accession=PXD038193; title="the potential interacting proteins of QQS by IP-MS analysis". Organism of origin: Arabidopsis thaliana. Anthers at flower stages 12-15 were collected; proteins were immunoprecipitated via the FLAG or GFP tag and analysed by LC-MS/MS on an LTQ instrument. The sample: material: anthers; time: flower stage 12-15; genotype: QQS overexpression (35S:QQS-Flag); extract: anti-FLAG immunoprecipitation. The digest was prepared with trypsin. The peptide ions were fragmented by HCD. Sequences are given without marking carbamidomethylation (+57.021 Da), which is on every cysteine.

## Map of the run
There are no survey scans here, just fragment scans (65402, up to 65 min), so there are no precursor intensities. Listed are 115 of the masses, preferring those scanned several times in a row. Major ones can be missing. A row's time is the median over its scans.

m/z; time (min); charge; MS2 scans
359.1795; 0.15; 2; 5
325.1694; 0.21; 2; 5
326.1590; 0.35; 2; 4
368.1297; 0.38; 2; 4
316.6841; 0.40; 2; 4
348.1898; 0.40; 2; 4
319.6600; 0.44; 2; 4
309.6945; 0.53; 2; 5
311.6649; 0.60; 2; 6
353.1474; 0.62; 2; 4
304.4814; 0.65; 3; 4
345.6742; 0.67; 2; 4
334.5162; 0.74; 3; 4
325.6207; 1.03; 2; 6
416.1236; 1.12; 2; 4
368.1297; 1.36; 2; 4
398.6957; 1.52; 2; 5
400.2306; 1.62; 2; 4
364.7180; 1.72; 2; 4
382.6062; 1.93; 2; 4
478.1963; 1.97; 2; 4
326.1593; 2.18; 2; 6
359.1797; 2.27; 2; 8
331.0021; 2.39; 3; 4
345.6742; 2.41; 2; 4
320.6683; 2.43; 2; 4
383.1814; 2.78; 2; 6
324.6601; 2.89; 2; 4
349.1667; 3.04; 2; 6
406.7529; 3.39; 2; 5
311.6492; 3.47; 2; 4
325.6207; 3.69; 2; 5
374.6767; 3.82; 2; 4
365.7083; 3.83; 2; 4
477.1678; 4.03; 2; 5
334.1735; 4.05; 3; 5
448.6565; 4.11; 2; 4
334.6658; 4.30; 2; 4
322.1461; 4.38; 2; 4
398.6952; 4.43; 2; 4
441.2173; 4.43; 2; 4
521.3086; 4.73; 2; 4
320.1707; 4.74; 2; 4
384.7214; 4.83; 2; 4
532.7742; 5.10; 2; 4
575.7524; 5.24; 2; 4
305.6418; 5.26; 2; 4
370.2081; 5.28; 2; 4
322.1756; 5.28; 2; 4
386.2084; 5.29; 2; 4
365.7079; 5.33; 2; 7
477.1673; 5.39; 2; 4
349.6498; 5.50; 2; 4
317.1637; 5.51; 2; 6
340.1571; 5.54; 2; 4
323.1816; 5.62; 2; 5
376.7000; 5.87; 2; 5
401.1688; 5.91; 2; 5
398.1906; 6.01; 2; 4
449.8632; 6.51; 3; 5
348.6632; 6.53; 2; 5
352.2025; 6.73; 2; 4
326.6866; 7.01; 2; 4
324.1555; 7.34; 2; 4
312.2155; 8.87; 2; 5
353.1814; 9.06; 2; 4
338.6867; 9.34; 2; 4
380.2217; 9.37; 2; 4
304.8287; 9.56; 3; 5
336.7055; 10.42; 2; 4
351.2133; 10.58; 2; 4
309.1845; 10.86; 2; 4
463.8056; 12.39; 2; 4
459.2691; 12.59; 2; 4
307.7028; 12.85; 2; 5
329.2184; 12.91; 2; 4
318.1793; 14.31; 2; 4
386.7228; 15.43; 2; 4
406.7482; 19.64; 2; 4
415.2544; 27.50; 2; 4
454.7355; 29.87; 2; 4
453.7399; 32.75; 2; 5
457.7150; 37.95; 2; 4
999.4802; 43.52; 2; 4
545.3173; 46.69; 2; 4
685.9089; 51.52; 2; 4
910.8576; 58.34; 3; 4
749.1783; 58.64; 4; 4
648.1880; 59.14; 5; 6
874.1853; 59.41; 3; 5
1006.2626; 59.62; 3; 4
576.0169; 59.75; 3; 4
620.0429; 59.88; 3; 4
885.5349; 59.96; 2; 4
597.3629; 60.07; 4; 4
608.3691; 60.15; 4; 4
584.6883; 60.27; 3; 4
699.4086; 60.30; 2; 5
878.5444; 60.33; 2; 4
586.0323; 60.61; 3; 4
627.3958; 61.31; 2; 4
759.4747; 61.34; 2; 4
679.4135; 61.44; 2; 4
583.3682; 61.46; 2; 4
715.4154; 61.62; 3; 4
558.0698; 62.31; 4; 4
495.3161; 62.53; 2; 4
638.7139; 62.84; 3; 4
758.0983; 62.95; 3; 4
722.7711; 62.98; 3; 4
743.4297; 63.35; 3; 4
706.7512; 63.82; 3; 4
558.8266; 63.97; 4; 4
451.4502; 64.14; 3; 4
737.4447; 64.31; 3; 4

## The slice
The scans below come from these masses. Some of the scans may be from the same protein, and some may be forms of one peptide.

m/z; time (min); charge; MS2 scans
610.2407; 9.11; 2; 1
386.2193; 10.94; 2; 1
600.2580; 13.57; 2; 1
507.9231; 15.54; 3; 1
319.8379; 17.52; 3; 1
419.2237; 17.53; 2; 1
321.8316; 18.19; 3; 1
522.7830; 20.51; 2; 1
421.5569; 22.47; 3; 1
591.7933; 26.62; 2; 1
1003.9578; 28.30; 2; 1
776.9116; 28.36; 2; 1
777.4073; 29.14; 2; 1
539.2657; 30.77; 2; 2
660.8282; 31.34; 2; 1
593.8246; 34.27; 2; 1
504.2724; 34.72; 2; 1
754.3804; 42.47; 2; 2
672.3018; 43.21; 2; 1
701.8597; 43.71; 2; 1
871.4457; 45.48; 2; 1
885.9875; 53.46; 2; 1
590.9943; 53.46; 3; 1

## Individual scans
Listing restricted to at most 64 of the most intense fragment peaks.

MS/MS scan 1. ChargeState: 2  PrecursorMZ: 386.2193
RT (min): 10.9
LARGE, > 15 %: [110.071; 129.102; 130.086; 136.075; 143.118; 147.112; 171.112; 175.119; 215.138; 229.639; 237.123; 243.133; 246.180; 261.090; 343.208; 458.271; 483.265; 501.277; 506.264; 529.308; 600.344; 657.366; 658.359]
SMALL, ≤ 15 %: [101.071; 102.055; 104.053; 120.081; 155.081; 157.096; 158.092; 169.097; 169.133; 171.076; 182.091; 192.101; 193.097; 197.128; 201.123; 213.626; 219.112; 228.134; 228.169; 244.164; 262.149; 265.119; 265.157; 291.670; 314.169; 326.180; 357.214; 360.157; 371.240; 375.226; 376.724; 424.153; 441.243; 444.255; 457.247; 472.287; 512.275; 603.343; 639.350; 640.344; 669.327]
ID: LEAPVSR, 0.90
Explained peaks: y(1) 175.12; y(2) 262.15; y(4) 458.27; y(4)++ 229.64; y(5) 529.31; y(5)++ 265.16; b(2) 243.13; b(3) 314.17; y(1)-NH3 158.09; y(3)-H2O 343.21; y(4)-NH3 441.24; y(5)-NH3 512.28; y(6)-H2O 640.34; a(2) 215.14; Imm-E 102.06

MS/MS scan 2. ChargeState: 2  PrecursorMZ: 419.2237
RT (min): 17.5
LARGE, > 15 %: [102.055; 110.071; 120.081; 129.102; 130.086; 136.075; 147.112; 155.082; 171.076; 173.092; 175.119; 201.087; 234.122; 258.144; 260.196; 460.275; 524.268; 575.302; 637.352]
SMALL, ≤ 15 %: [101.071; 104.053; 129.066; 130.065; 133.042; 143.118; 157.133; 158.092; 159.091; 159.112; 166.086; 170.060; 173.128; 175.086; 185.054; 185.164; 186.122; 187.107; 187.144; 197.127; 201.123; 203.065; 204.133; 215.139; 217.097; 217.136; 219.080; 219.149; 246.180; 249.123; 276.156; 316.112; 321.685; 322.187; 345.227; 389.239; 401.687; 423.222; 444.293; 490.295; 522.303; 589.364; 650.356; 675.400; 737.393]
ID: AEITFEK, 0.99
Explained peaks: y(1) 147.11; y(2) 276.16; y(3) 423.22; y(4) 524.27; y(5) 637.35; b(2) 201.09; y(1)-H2O 129.10; y(1)-NH3 130.09; y(2)-H2O 258.14; a(2) 173.09; Imm-E 102.06; Imm-F 120.08

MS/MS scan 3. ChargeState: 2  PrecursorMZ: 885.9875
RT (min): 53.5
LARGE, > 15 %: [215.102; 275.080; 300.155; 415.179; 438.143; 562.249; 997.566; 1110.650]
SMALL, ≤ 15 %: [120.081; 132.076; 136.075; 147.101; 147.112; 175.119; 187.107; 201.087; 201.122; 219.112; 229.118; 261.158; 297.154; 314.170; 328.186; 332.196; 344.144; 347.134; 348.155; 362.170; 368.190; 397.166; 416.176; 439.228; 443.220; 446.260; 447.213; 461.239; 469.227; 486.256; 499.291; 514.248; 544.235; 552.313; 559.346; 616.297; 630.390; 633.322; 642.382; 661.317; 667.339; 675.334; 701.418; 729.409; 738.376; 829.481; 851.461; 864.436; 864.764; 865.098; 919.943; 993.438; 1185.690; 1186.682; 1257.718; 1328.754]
ID: VDVEAFLPAQAAIDAIK, 0.99
Explained peaks: y(1) 147.11; y(4) 446.26; y(5) 559.35; y(7) 701.42; y(8) 829.48; y(10) 997.57; y(10)++ 499.29; y(11) 1110.65; y(12) 1257.72; y(13) 1328.75; y(14)++ 729.41; b(2) 215.10; b(3) 314.17; b(5) 514.25; b(6) 661.32; a(2) 187.11; a(5) 486.26; a(6) 633.32; internal EA 201.09; internal VE-CO 201.12; internal AF 219.11; internal VE 229.12; internal FL 261.16; internal PAQ 297.15; internal VEA 300.16; internal AFL 332.20; internal DVE 344.14; internal EAF 348.16; internal PAQA 368.19; internal DVEA 415.18; internal PAQAA 439.23; internal EAFL 461.24; internal PAQAAI 552.31; Imm-F 120.08

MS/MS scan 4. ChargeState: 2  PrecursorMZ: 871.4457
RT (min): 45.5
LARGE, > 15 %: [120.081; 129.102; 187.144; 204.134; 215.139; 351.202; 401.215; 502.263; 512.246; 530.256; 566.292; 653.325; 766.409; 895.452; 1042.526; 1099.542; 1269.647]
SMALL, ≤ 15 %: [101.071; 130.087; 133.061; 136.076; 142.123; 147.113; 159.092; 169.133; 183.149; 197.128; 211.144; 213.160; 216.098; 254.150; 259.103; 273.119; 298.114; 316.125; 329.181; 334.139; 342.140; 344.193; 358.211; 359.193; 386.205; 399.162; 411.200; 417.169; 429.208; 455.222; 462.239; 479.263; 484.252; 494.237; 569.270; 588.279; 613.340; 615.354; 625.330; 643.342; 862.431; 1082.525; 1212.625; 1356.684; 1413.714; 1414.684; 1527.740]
ID: ITGGGSGIGFEISSQFGK, 0.99
Explained peaks: y(1) 147.11; y(2) 204.13; y(3) 351.20; y(4) 479.26; y(5) 566.29; y(6) 653.33; y(7) 766.41; y(8) 895.45; y(9) 1042.53; y(10) 1099.54; y(11) 1212.63; y(12) 1269.65; y(13) 1356.68; y(16) 1527.74; b(2) 215.14; b(4) 329.18; b(5) 386.21; b(7) 530.26; b(8) 643.34; y(1)-H2O 129.10; y(1)-NH3 130.09; y(4)-NH3 462.24; y(10)-NH3 1082.53; b(2)-H2O 197.13; b(3)-H2O 254.15; b(6)-H2O 455.22; b(7)-H2O 512.25; b(8)-H2O 625.33; a(2) 187.14; a(5) 358.21; a(7) 502.26; p-H2O++ 862.43; internal SQ 216.10; internal GGGS 259.10; internal TGGG 273.12; internal GFE 334.14; Imm-Q 101.07; Imm-F 120.08

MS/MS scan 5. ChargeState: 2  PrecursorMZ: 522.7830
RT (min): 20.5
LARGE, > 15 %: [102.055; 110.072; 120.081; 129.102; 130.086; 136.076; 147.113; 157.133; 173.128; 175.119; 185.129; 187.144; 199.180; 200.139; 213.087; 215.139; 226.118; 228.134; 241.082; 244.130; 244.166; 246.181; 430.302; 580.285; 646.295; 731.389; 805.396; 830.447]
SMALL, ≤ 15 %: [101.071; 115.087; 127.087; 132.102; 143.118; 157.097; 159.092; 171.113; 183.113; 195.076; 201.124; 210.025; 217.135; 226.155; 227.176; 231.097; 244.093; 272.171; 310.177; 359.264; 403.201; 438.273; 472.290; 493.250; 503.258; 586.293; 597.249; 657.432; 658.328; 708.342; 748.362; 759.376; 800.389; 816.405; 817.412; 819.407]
ID: EEENLALVK, 0.90
Explained peaks: y(1) 147.11; y(2) 246.18; y(3) 359.26; y(4) 430.30; y(6) 657.43; y(1)-H2O 129.10; y(1)-NH3 130.09; b(2)-H2O 241.08; b(5)-H2O 597.25; a(1) 102.06; a(2) 231.10

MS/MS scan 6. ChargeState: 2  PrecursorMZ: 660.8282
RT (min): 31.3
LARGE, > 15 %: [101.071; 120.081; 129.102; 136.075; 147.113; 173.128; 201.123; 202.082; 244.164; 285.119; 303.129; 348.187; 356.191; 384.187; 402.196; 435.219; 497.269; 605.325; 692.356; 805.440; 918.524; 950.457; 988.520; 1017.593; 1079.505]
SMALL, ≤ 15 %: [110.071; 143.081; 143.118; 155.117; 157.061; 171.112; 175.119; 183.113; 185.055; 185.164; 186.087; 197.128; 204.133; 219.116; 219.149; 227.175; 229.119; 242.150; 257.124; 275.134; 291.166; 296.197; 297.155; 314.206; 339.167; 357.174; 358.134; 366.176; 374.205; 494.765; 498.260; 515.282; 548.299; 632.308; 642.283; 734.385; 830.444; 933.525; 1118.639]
ID: AAVESEMEVLSR, 0.90
Explained peaks: y(1) 175.12; y(6) 734.39; y(8) 950.46; y(9) 1079.51; b(2) 143.08; b(3) 242.15
Another precursor seems to contribute: SNTVLLSGLSGSGK, charge 2, m/z 660.36; its peaks: y(1) 147.11; b(2) 202.08; y(2) 204.13; y(3) 291.17; b(3) 303.13; y(4) 348.19; b(4) 402.20; y(5) 435.22; b(5) 515.28; y(6) 548.30; y(7) 605.33; y(8) 692.36; y(9) 805.44; y(10) 918.52; y(11) 1017.59; y(12) 1118.64

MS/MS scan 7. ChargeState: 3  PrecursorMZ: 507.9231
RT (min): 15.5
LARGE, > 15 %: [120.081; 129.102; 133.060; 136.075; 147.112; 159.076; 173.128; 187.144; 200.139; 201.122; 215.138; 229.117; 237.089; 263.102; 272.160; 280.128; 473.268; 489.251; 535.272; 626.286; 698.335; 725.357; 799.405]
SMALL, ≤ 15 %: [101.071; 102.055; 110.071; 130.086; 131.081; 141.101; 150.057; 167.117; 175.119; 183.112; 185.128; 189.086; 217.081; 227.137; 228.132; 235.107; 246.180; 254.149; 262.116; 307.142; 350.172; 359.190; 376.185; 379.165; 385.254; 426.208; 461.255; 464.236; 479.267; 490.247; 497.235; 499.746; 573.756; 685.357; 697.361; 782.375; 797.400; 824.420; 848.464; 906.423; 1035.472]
ID: RPGDAEVVYASTEK, 0.99
Explained peaks: y(1) 147.11; y(4) 464.24; y(5) 535.27; y(6) 698.34; y(7) 797.40; b(4) 426.21; b(6) 626.29; b(7) 725.36; b(8) 824.42; y(1)-H2O 129.10; y(1)-NH3 130.09; y(3)-H2O 359.19; a(7) 697.36; Imm-E 102.06; Imm-Y 136.08

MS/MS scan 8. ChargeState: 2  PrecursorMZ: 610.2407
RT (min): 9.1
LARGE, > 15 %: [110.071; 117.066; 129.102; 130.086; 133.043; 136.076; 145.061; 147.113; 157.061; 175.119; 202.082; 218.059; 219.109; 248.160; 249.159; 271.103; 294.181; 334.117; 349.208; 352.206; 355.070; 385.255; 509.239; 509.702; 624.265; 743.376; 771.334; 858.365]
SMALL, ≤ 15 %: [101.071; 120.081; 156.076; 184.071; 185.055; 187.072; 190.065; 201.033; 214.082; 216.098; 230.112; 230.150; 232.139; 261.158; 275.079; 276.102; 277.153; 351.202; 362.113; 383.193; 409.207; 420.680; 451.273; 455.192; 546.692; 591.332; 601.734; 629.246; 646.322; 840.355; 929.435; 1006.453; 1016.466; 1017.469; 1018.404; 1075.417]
ID: SGGCSFDCTTK, 0.99
Explained peaks: y(1) 147.11; y(2) 248.16; y(3) 349.21; y(4) 509.24; y(5) 624.27; y(6) 771.33; y(7) 858.37; y(8) 1018.40; y(8)++ 509.70; y(9) 1075.42; b(2) 145.06; b(3) 202.08; b(4) 362.11; y(1)-H2O 129.10; y(1)-NH3 130.09; y(2)-H2O 230.15; y(7)-H2O 840.36; y(7)-H2O++ 420.68; b(3)-H2O 184.07; a(2) 117.07; a(4) 334.12; internal GC-CO 190.07; internal GC 218.06; internal GGC 275.08; Imm-F 120.08; Imm-C(cam) 133.04

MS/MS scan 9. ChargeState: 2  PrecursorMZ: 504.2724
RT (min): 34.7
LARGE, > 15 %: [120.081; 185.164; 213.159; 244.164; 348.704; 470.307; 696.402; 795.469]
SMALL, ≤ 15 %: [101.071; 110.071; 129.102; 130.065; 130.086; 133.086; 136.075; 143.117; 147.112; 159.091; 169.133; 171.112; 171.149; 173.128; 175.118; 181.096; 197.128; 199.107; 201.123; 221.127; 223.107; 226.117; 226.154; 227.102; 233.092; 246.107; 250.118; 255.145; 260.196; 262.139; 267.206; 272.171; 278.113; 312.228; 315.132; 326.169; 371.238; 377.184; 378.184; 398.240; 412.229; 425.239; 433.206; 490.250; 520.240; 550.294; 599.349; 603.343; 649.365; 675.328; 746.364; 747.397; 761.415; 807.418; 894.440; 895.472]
ID: LSGFIDIDK, 0.85 or LSGFLDIDK, 0.05
Explained peaks (first sequence): y(1) 147.11; y(2) 262.14; y(4) 490.25; y(7) 807.42; b(2) 201.12; y(1)-H2O 129.10; y(1)-NH3 130.09; a(2) 173.13; Imm-F 120.08

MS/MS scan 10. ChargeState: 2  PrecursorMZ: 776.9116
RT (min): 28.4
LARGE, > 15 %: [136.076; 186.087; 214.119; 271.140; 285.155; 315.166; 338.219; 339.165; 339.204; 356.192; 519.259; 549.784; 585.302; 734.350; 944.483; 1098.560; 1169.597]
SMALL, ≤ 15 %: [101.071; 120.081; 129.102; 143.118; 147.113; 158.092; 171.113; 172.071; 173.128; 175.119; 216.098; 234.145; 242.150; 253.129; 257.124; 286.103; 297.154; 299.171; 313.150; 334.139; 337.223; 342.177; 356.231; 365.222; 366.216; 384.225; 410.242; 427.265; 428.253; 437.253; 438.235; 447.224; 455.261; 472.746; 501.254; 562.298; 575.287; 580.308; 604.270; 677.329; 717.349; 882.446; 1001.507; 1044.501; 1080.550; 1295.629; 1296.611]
ID: VNGIAPGPIGGTPGMSK, 0.99
Explained peaks: y(1) 147.11; y(2) 234.15; y(5) 519.26; y(7) 677.33; y(8) 734.35; y(10) 944.48; y(10)++ 472.75; y(11) 1001.51; y(11)++ 501.25; y(12) 1098.56; y(12)++ 549.78; y(13) 1169.60; y(13)++ 585.30; b(2) 214.12; b(3) 271.14; b(4) 384.23; b(5) 455.26; y(1)-H2O 129.10; y(12)-H2O 1080.55; b(3)-H2O 253.13; b(4)-H2O 366.22; b(5)-H2O 437.25; b(5)-NH3 438.24; a(4) 356.23; a(5) 427.27; internal GI-CO 143.12; internal GI 171.11; internal NG 172.07; internal GGT 216.10; internal GIA 242.15; internal NGI 285.16; internal GGTP 313.15; internal GIAP 339.20; internal NGIA 356.19

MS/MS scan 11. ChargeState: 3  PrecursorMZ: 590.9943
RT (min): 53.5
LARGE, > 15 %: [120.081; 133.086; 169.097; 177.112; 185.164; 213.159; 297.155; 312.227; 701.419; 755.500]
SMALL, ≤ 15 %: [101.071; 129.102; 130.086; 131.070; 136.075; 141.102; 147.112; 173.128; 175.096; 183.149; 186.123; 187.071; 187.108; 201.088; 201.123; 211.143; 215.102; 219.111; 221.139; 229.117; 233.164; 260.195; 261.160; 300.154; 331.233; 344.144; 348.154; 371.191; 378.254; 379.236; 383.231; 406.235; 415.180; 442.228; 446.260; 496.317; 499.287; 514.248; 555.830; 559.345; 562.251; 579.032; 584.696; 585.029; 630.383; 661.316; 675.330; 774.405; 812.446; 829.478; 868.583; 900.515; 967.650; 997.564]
Same neutral mass as scan 3, at another charge and at about the same time. The peaks in common include scan 3's b(6), y(1), y(4), y(5), y(7), y(8), y(10) and y(10)++.
ID: VDVEAFLPAQAAIDAIK, 0.99
Explained peaks: y(1) 147.11; y(2) 260.20; y(3) 331.23; y(4) 446.26; y(5) 559.35; y(6) 630.38; y(7) 701.42; y(8) 829.48; y(9) 900.52; y(10) 997.56; y(10)++ 499.29; y(11)++ 555.83; b(2) 215.10; b(5) 514.25; b(6) 661.32; b(7) 774.41; y(1)-H2O 129.10; y(1)-NH3 130.09; y(8)-NH3 812.45; y(8)-H2O++ 406.24; a(2) 187.11; internal PAQ 297.16; internal VEA 300.15; internal DVE 344.14; internal EAF 348.15; internal AAID 371.19; internal DVEA 415.18; Imm-Q 101.07; Imm-F 120.08

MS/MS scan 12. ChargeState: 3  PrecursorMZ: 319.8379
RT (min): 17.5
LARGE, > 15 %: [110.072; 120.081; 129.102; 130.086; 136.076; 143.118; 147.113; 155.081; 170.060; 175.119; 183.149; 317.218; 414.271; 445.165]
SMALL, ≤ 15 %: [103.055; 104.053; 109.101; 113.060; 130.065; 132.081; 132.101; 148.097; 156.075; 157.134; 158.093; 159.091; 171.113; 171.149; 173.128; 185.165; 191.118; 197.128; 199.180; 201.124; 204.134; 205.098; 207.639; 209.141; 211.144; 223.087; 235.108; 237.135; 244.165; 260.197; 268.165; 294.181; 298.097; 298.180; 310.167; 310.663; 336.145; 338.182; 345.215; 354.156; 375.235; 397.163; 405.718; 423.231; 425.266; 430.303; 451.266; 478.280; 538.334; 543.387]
ID: FCHVPGIK, 0.99
Explained peaks: y(1) 147.11; y(2) 260.20; y(3) 317.22; y(4) 414.27; y(4)++ 207.64; y(7)++ 405.72; b(3) 445.17; b(3)++ 223.09; y(1)-H2O 129.10; y(1)-NH3 130.09; internal GI-CO 143.12; internal PG 155.08; internal GI 171.11; internal VP 197.13; internal HV-CO 209.14; internal HV 237.14; internal PGI 268.17; internal CH 298.10; internal CHV 397.16; Imm-H 110.07; Imm-F 120.08

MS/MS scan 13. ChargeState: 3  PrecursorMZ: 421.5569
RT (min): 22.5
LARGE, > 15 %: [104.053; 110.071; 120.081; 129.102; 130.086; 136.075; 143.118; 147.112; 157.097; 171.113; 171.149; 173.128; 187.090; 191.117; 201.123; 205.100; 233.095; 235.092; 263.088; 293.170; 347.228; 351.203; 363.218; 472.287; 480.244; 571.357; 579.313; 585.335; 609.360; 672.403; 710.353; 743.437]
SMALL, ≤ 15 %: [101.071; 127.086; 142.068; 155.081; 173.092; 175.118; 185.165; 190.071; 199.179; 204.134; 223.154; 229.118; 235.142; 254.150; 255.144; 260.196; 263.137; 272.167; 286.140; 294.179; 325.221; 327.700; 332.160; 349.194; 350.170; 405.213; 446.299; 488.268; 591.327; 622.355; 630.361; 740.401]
ID: VVEATFQHFGK, 0.90
Explained peaks: y(1) 147.11; y(2) 204.13; y(3) 351.20; y(4) 488.27; y(1)-H2O 129.10; y(1)-NH3 130.09; a(2) 171.15; Imm-Q 101.07; Imm-H 110.07; Imm-F 120.08
Another precursor seems to contribute: TMYVSLK, charge 2, m/z 421.23; its peaks: b(2) 233.10; y(2) 260.20; y(3) 347.23; y(4) 446.30; y(5) 609.36; y(6) 740.40

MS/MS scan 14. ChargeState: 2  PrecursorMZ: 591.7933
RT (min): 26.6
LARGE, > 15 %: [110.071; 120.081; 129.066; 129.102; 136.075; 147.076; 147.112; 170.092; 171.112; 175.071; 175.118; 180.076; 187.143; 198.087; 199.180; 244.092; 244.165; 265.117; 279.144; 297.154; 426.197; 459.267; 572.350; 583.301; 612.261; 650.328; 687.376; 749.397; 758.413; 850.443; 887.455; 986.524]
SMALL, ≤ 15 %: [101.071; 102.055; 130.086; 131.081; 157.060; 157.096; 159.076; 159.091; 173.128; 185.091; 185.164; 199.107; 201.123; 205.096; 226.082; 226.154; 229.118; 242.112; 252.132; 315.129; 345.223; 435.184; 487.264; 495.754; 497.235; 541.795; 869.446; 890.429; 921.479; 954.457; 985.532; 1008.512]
ID: SSSATVYGWPK, 0.99
Explained peaks: y(1) 147.11; y(2) 244.17; y(4) 487.26; y(5) 650.33; y(6) 749.40; y(7) 850.44; y(8) 921.48; y(9) 1008.51; b(2) 175.07; y(1)-H2O 129.10; y(1)-NH3 130.09; y(2)-H2O 226.15; y(9)-H2O++ 495.75; b(2)-H2O 157.06; b(3)-H2O 244.09; b(4)-H2O 315.13; a(2) 147.08; Imm-Y 136.08; Imm-W 159.09

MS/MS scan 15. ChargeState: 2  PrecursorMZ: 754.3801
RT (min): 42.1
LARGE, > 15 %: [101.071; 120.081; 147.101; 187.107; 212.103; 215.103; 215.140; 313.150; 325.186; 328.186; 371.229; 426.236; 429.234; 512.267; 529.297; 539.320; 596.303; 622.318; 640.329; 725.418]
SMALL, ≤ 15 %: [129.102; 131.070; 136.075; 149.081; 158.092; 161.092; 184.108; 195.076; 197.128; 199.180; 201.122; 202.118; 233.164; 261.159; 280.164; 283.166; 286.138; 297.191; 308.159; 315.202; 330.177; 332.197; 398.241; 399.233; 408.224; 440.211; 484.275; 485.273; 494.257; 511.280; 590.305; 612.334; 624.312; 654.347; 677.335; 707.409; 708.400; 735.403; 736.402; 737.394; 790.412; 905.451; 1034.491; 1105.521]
ID: FLAAAEDLSPNGFR, 0.90
Explained peaks: y(5) 590.31; y(6) 677.34; y(7) 790.41; y(8) 905.45; y(9) 1034.49; y(10) 1105.52; y(12)++ 624.31; b(2) 261.16; b(3) 332.20; y(1)-NH3 158.09; a(2) 233.16; Imm-F 120.08

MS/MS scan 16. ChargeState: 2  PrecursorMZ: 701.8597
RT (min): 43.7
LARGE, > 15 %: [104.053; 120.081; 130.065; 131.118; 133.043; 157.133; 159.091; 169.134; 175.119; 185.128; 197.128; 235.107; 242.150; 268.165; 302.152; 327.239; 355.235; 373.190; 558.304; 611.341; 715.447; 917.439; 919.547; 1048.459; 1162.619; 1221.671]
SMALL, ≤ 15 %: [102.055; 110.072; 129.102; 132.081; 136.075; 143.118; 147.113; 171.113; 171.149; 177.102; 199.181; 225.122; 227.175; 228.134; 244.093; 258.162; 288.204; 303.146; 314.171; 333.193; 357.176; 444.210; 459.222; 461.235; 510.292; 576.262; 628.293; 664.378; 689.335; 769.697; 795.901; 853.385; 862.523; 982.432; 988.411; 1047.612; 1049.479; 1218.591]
ID: AIGLMPMIDQGEK, 0.99
Explained peaks: y(1) 147.11; y(4) 461.24; y(5) 576.26; y(8) 917.44; y(8)++ 459.22; y(11) 1218.59; b(2) 185.13; b(3) 242.15; b(4) 355.24; y(1)-H2O 129.10; y(4)-NH3 444.21; a(2) 157.13; a(4) 327.24; internal GLM 302.15; internal IDQ 357.18; Imm-E 102.06; Imm-M 104.05

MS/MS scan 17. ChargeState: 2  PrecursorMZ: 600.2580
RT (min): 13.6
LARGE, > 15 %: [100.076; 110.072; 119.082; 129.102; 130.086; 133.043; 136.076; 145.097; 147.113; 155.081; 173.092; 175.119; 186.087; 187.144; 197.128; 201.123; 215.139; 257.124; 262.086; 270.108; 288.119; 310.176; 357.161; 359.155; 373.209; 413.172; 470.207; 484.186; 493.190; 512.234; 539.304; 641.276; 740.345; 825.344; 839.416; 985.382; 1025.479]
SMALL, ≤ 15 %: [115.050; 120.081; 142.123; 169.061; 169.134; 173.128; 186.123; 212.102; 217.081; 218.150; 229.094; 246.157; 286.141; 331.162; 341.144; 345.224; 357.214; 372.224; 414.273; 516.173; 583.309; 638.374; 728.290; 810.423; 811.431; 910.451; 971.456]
ID: LTCPEECYK, 0.99
Explained peaks: y(1) 147.11; y(2) 310.18; y(3) 470.21; y(5) 728.29; y(6) 825.34; y(6)++ 413.17; y(7) 985.38; y(7)++ 493.19; b(2) 215.14; y(1)-H2O 129.10; y(1)-NH3 130.09; y(7)-H2O++ 484.19; b(2)-H2O 197.13; b(3)-H2O 357.16; a(2) 187.14; internal CPEE 516.17; Imm-C(cam) 133.04; Imm-Y 136.08
Another precursor seems to contribute: GGNDGCYTCGDVGHVAR, charge 3, m/z 598.91; its peaks: b(2) 115.05; y(1) 175.12; b(3) 229.09; y(2) 246.16; y(3) 345.22; y(5) 539.30; y(6) 638.37; y(8) 810.42

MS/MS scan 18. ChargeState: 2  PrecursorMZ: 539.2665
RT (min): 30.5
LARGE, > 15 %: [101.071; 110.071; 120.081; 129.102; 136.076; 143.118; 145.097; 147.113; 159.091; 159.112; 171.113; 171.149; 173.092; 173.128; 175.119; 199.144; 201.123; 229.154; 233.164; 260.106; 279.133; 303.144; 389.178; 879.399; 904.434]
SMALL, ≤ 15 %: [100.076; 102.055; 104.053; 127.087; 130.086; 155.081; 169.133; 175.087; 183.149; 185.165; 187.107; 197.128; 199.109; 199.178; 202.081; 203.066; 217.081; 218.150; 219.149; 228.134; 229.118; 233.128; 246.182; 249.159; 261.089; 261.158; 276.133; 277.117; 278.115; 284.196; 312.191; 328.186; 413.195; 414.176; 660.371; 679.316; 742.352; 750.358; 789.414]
ID: VVEATFQHF, 0.45 or ATDEWDLVK isolated at M+1, 0.05
Explained peaks (first sequence): y(2) 303.14; y(5) 679.32; y(6) 750.36; y(7) 879.40; b(2) 199.14; b(3) 328.19; y(3)-H2O 413.20; y(3)-NH3 414.18; a(2) 171.15; Imm-Q 101.07; Imm-E 102.06; Imm-H 110.07; Imm-F 120.08

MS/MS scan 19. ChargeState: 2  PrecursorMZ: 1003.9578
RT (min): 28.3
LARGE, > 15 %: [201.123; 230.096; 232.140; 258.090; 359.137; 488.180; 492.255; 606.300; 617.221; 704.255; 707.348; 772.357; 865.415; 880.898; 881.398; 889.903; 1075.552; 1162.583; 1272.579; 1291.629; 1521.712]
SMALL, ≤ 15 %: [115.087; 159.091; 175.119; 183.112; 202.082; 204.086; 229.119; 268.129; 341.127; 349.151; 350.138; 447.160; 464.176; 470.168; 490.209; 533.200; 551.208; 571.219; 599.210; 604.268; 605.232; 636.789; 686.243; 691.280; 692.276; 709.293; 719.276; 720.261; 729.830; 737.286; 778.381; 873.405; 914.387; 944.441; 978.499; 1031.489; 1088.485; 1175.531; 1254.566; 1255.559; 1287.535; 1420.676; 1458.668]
ID: EVPCTEESPISATNPYGR, 0.99
Explained peaks: y(1) 175.12; y(2) 232.14; y(4) 492.26; y(5) 606.30; y(6) 707.35; y(7) 778.38; y(8) 865.42; y(9) 978.50; y(10) 1075.55; y(11) 1162.58; y(12) 1291.63; y(13) 1420.68; y(14) 1521.71; y(16)++ 889.90; b(2) 229.12; y(16)-H2O++ 880.90; y(16)-NH3++ 881.40; a(2) 201.12; internal PC-CO 230.10; internal PC 258.09; internal PCT-H2O 341.13; internal PCT 359.14; internal PCTE 488.18; internal PCTEE 617.22; internal PCTEES 704.26

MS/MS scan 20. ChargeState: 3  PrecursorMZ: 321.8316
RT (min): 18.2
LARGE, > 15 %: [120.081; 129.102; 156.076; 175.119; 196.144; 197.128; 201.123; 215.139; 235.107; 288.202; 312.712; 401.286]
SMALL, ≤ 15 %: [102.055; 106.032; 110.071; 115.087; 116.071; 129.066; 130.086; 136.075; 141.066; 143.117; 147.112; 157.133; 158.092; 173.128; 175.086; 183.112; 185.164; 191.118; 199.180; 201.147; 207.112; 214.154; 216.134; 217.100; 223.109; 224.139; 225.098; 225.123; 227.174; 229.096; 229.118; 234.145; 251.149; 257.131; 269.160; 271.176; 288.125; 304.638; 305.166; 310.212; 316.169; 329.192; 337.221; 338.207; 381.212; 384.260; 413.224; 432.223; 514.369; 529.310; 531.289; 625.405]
ID: NFAAFTHR, 0.40 or ILEDQMSK, 0.15
Explained peaks (first sequence): y(1) 175.12; y(3) 413.22; y(3)++ 207.11; y(5)++ 316.17; y(1)-NH3 158.09; a(3) 305.17; Imm-H 110.07; Imm-F 120.08

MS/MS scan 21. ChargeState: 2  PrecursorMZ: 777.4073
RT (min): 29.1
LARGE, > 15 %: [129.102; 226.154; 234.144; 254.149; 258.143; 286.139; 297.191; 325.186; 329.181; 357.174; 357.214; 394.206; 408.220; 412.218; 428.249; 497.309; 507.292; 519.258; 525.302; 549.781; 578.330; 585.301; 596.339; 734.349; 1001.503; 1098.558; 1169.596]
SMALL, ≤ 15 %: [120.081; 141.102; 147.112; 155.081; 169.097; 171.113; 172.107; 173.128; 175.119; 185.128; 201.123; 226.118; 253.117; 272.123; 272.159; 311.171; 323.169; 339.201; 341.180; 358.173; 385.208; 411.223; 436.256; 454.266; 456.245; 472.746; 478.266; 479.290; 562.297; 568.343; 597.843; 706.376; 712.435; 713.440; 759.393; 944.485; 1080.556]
Relative to scan 10, the neutral mass is about 0.99 Da heavier. Shared peaks include scan 10's y(8), y(10), y(10)++, y(11), y(12), y(12)++, y(13) and y(13)++. Shifted by that mass: scan 10's b(4) to 385.21, b(5) to 456.25.
ID: VN(+0.98)GIAPGPIGGTPGMSK, 0.98
Explained peaks: y(1) 147.11; y(2) 234.14; y(5) 519.26; y(8) 734.35; y(10) 944.49; y(10)++ 472.75; y(11) 1001.50; y(12) 1098.56; y(12)++ 549.78; y(13) 1169.60; y(13)++ 585.30; b(3) 272.12; b(4) 385.21; b(5) 456.25; y(1)-H2O 129.10; y(12)-H2O 1080.56; a(4) 357.21; a(5) 428.25; internal APG 226.12; internal N(+0.98)GI 286.14; internal APGP 323.17; internal GPIG 325.19; internal IGGT 329.18; internal GIAP 339.20; internal N(+0.98)GIA 357.17

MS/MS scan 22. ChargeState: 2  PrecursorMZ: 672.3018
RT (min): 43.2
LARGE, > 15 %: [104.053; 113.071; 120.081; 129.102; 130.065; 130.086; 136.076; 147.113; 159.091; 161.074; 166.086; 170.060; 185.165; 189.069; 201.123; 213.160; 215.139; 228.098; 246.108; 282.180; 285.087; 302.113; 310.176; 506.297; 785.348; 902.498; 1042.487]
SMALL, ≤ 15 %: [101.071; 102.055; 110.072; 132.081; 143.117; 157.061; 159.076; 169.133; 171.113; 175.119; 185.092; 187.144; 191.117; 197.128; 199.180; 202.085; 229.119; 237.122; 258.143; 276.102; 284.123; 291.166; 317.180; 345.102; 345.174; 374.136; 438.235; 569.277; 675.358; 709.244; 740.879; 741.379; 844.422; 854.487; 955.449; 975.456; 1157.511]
ID: WDSGISEMFGSK, 0.99
Explained peaks: y(1) 147.11; y(3) 291.17; y(4) 438.24; y(5) 569.28; y(7) 785.35; y(9) 955.45; y(10) 1042.49; y(11) 1157.51; b(2) 302.11; y(1)-H2O 129.10; y(1)-NH3 130.09; internal SGI 258.14; internal SGIS 345.17; Imm-E 102.06; Imm-M 104.05; Imm-F 120.08; Imm-W 159.09

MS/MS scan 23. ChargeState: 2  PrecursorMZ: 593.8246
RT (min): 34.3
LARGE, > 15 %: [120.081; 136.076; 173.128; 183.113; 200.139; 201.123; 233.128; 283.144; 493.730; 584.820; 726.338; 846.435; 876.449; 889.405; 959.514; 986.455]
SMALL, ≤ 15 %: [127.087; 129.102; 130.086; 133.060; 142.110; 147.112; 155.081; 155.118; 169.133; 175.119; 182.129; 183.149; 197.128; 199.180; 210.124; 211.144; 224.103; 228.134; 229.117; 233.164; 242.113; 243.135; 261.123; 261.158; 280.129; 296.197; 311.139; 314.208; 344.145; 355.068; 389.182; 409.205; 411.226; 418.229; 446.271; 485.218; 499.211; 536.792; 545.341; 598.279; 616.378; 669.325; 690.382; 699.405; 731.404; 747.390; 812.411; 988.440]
ID: QVLDDAVSALR, 0.99
Explained peaks: y(1) 175.12; y(4) 446.27; y(5) 545.34; y(6) 616.38; y(7) 731.40; y(8) 846.44; y(9) 959.51; b(2) 228.13; b(2)-H2O 210.12; a(2) 200.14; p-H2O++ 584.82; internal LDD 344.15

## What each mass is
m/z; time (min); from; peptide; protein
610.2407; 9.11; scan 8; SGGCSFDCTTK; Uncharacterized protein (A0MEM9)
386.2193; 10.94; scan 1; LEAPVSR; 3-methyl-2-oxobutanoate dehydrogenase (2-methylpropanoyl-transferring) (A0A5S9WMK4) (or a close relative)
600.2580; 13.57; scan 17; LTCPEECYK; Uncharacterized protein (A0MEM9)
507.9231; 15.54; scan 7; RPGDAEVVYASTEK; UGE2
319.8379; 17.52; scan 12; FCHVPGIK; 3-methyl-2-oxobutanoate dehydrogenase (2-methylpropanoyl-transferring) (A0A5S9WMK4) (or a close relative)
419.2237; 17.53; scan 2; AEITFEK; SLH domain-containing protein (A0A654G3J9)
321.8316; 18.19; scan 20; NFAAFTHR (only a guess); PPA2, if the peptide is right
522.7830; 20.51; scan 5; EEENLALVK; SLH domain-containing protein (A0A654G3J9)
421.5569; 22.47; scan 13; VVEATFQHFGK; At3g12800
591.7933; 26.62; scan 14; SSSATVYGWPK; UGE2 (or a close relative)
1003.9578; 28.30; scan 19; EVPCTEESPISATNPYGR; UGE2
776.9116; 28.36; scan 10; VNGIAPGPIGGTPGMSK; At3g12800
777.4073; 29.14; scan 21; VN(+0.98)GIAPGPIGGTPGMSK; At3g12800
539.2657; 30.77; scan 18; VVEATFQHF (only a guess); At3g12800, if the peptide is right
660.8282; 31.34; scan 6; AAVESEMEVLSR; SLH domain-containing protein (A0A654G3J9)
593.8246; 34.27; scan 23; QVLDDAVSALR; At3g12800
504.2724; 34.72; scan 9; LSGFIDIDK; SLH domain-containing protein (A0A654G3J9)
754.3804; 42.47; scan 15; FLAAAEDLSPNGFR; At3g12800
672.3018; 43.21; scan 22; WDSGISEMFGSK; Uncharacterized protein (A0MEM9)
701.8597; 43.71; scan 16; AIGLMPMIDQGEK; PPA2 (or a close relative)
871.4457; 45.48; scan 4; ITGGGSGIGFEISSQFGK; At3g12800
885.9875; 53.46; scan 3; VDVEAFLPAQAAIDAIK; PPA2
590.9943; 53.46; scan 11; VDVEAFLPAQAAIDAIK; PPA2

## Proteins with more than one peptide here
- Scans 1 and 12: 2 peptides of 3-methyl-2-oxobutanoate dehydrogenase (2-methylpropanoyl-transferring) (C24_LOCUS4564, A0A5S9WMK4). These scans cover residues 752-759 and 900-906 of its 977 residues. Each could also come from a close relative.
- Scans 2, 5, 6 and 9: 4 peptides of SLH domain-containing protein (AN1_LOCUS23128, A0A654G3J9). These scans cover residues 573-581, 704-712, 715-726 and 743-749 of its 946 residues.
- Scans 3, 11 and 16: 2 peptides of Soluble inorganic pyrophosphatase 2 (PPA2, P21216). These scans cover residues 128-140 and 186-202 of its 218 residues. 1 of the peptides could also come from a close relative. Scan 20 may belong here too.
- Scans 4, 10, 13, 15, 21 and 23: 5 peptides of Peroxisomal 2,4-dienoyl-CoA reductase [(3E)-enoyl-CoA-producing] (At3g12800, Q9LTV6). These scans cover residues 17-34, 47-57, 79-89, 101-114 and 195-211 of its 298 residues. Scan 18 may belong here too.
- Scans 7, 14 and 19: 3 peptides of UDP-glucose 4-epimerase 2 (UGE2, Q9T0A7). These scans cover residues 127-155 and 297-310 of its 350 residues. 1 of the peptides could also come from a close relative.
- Scans 8, 17 and 22: 3 peptides of Uncharacterized protein (A0MEM9). These scans cover residues 27-38, 85-93 and 108-118 of its 126 residues.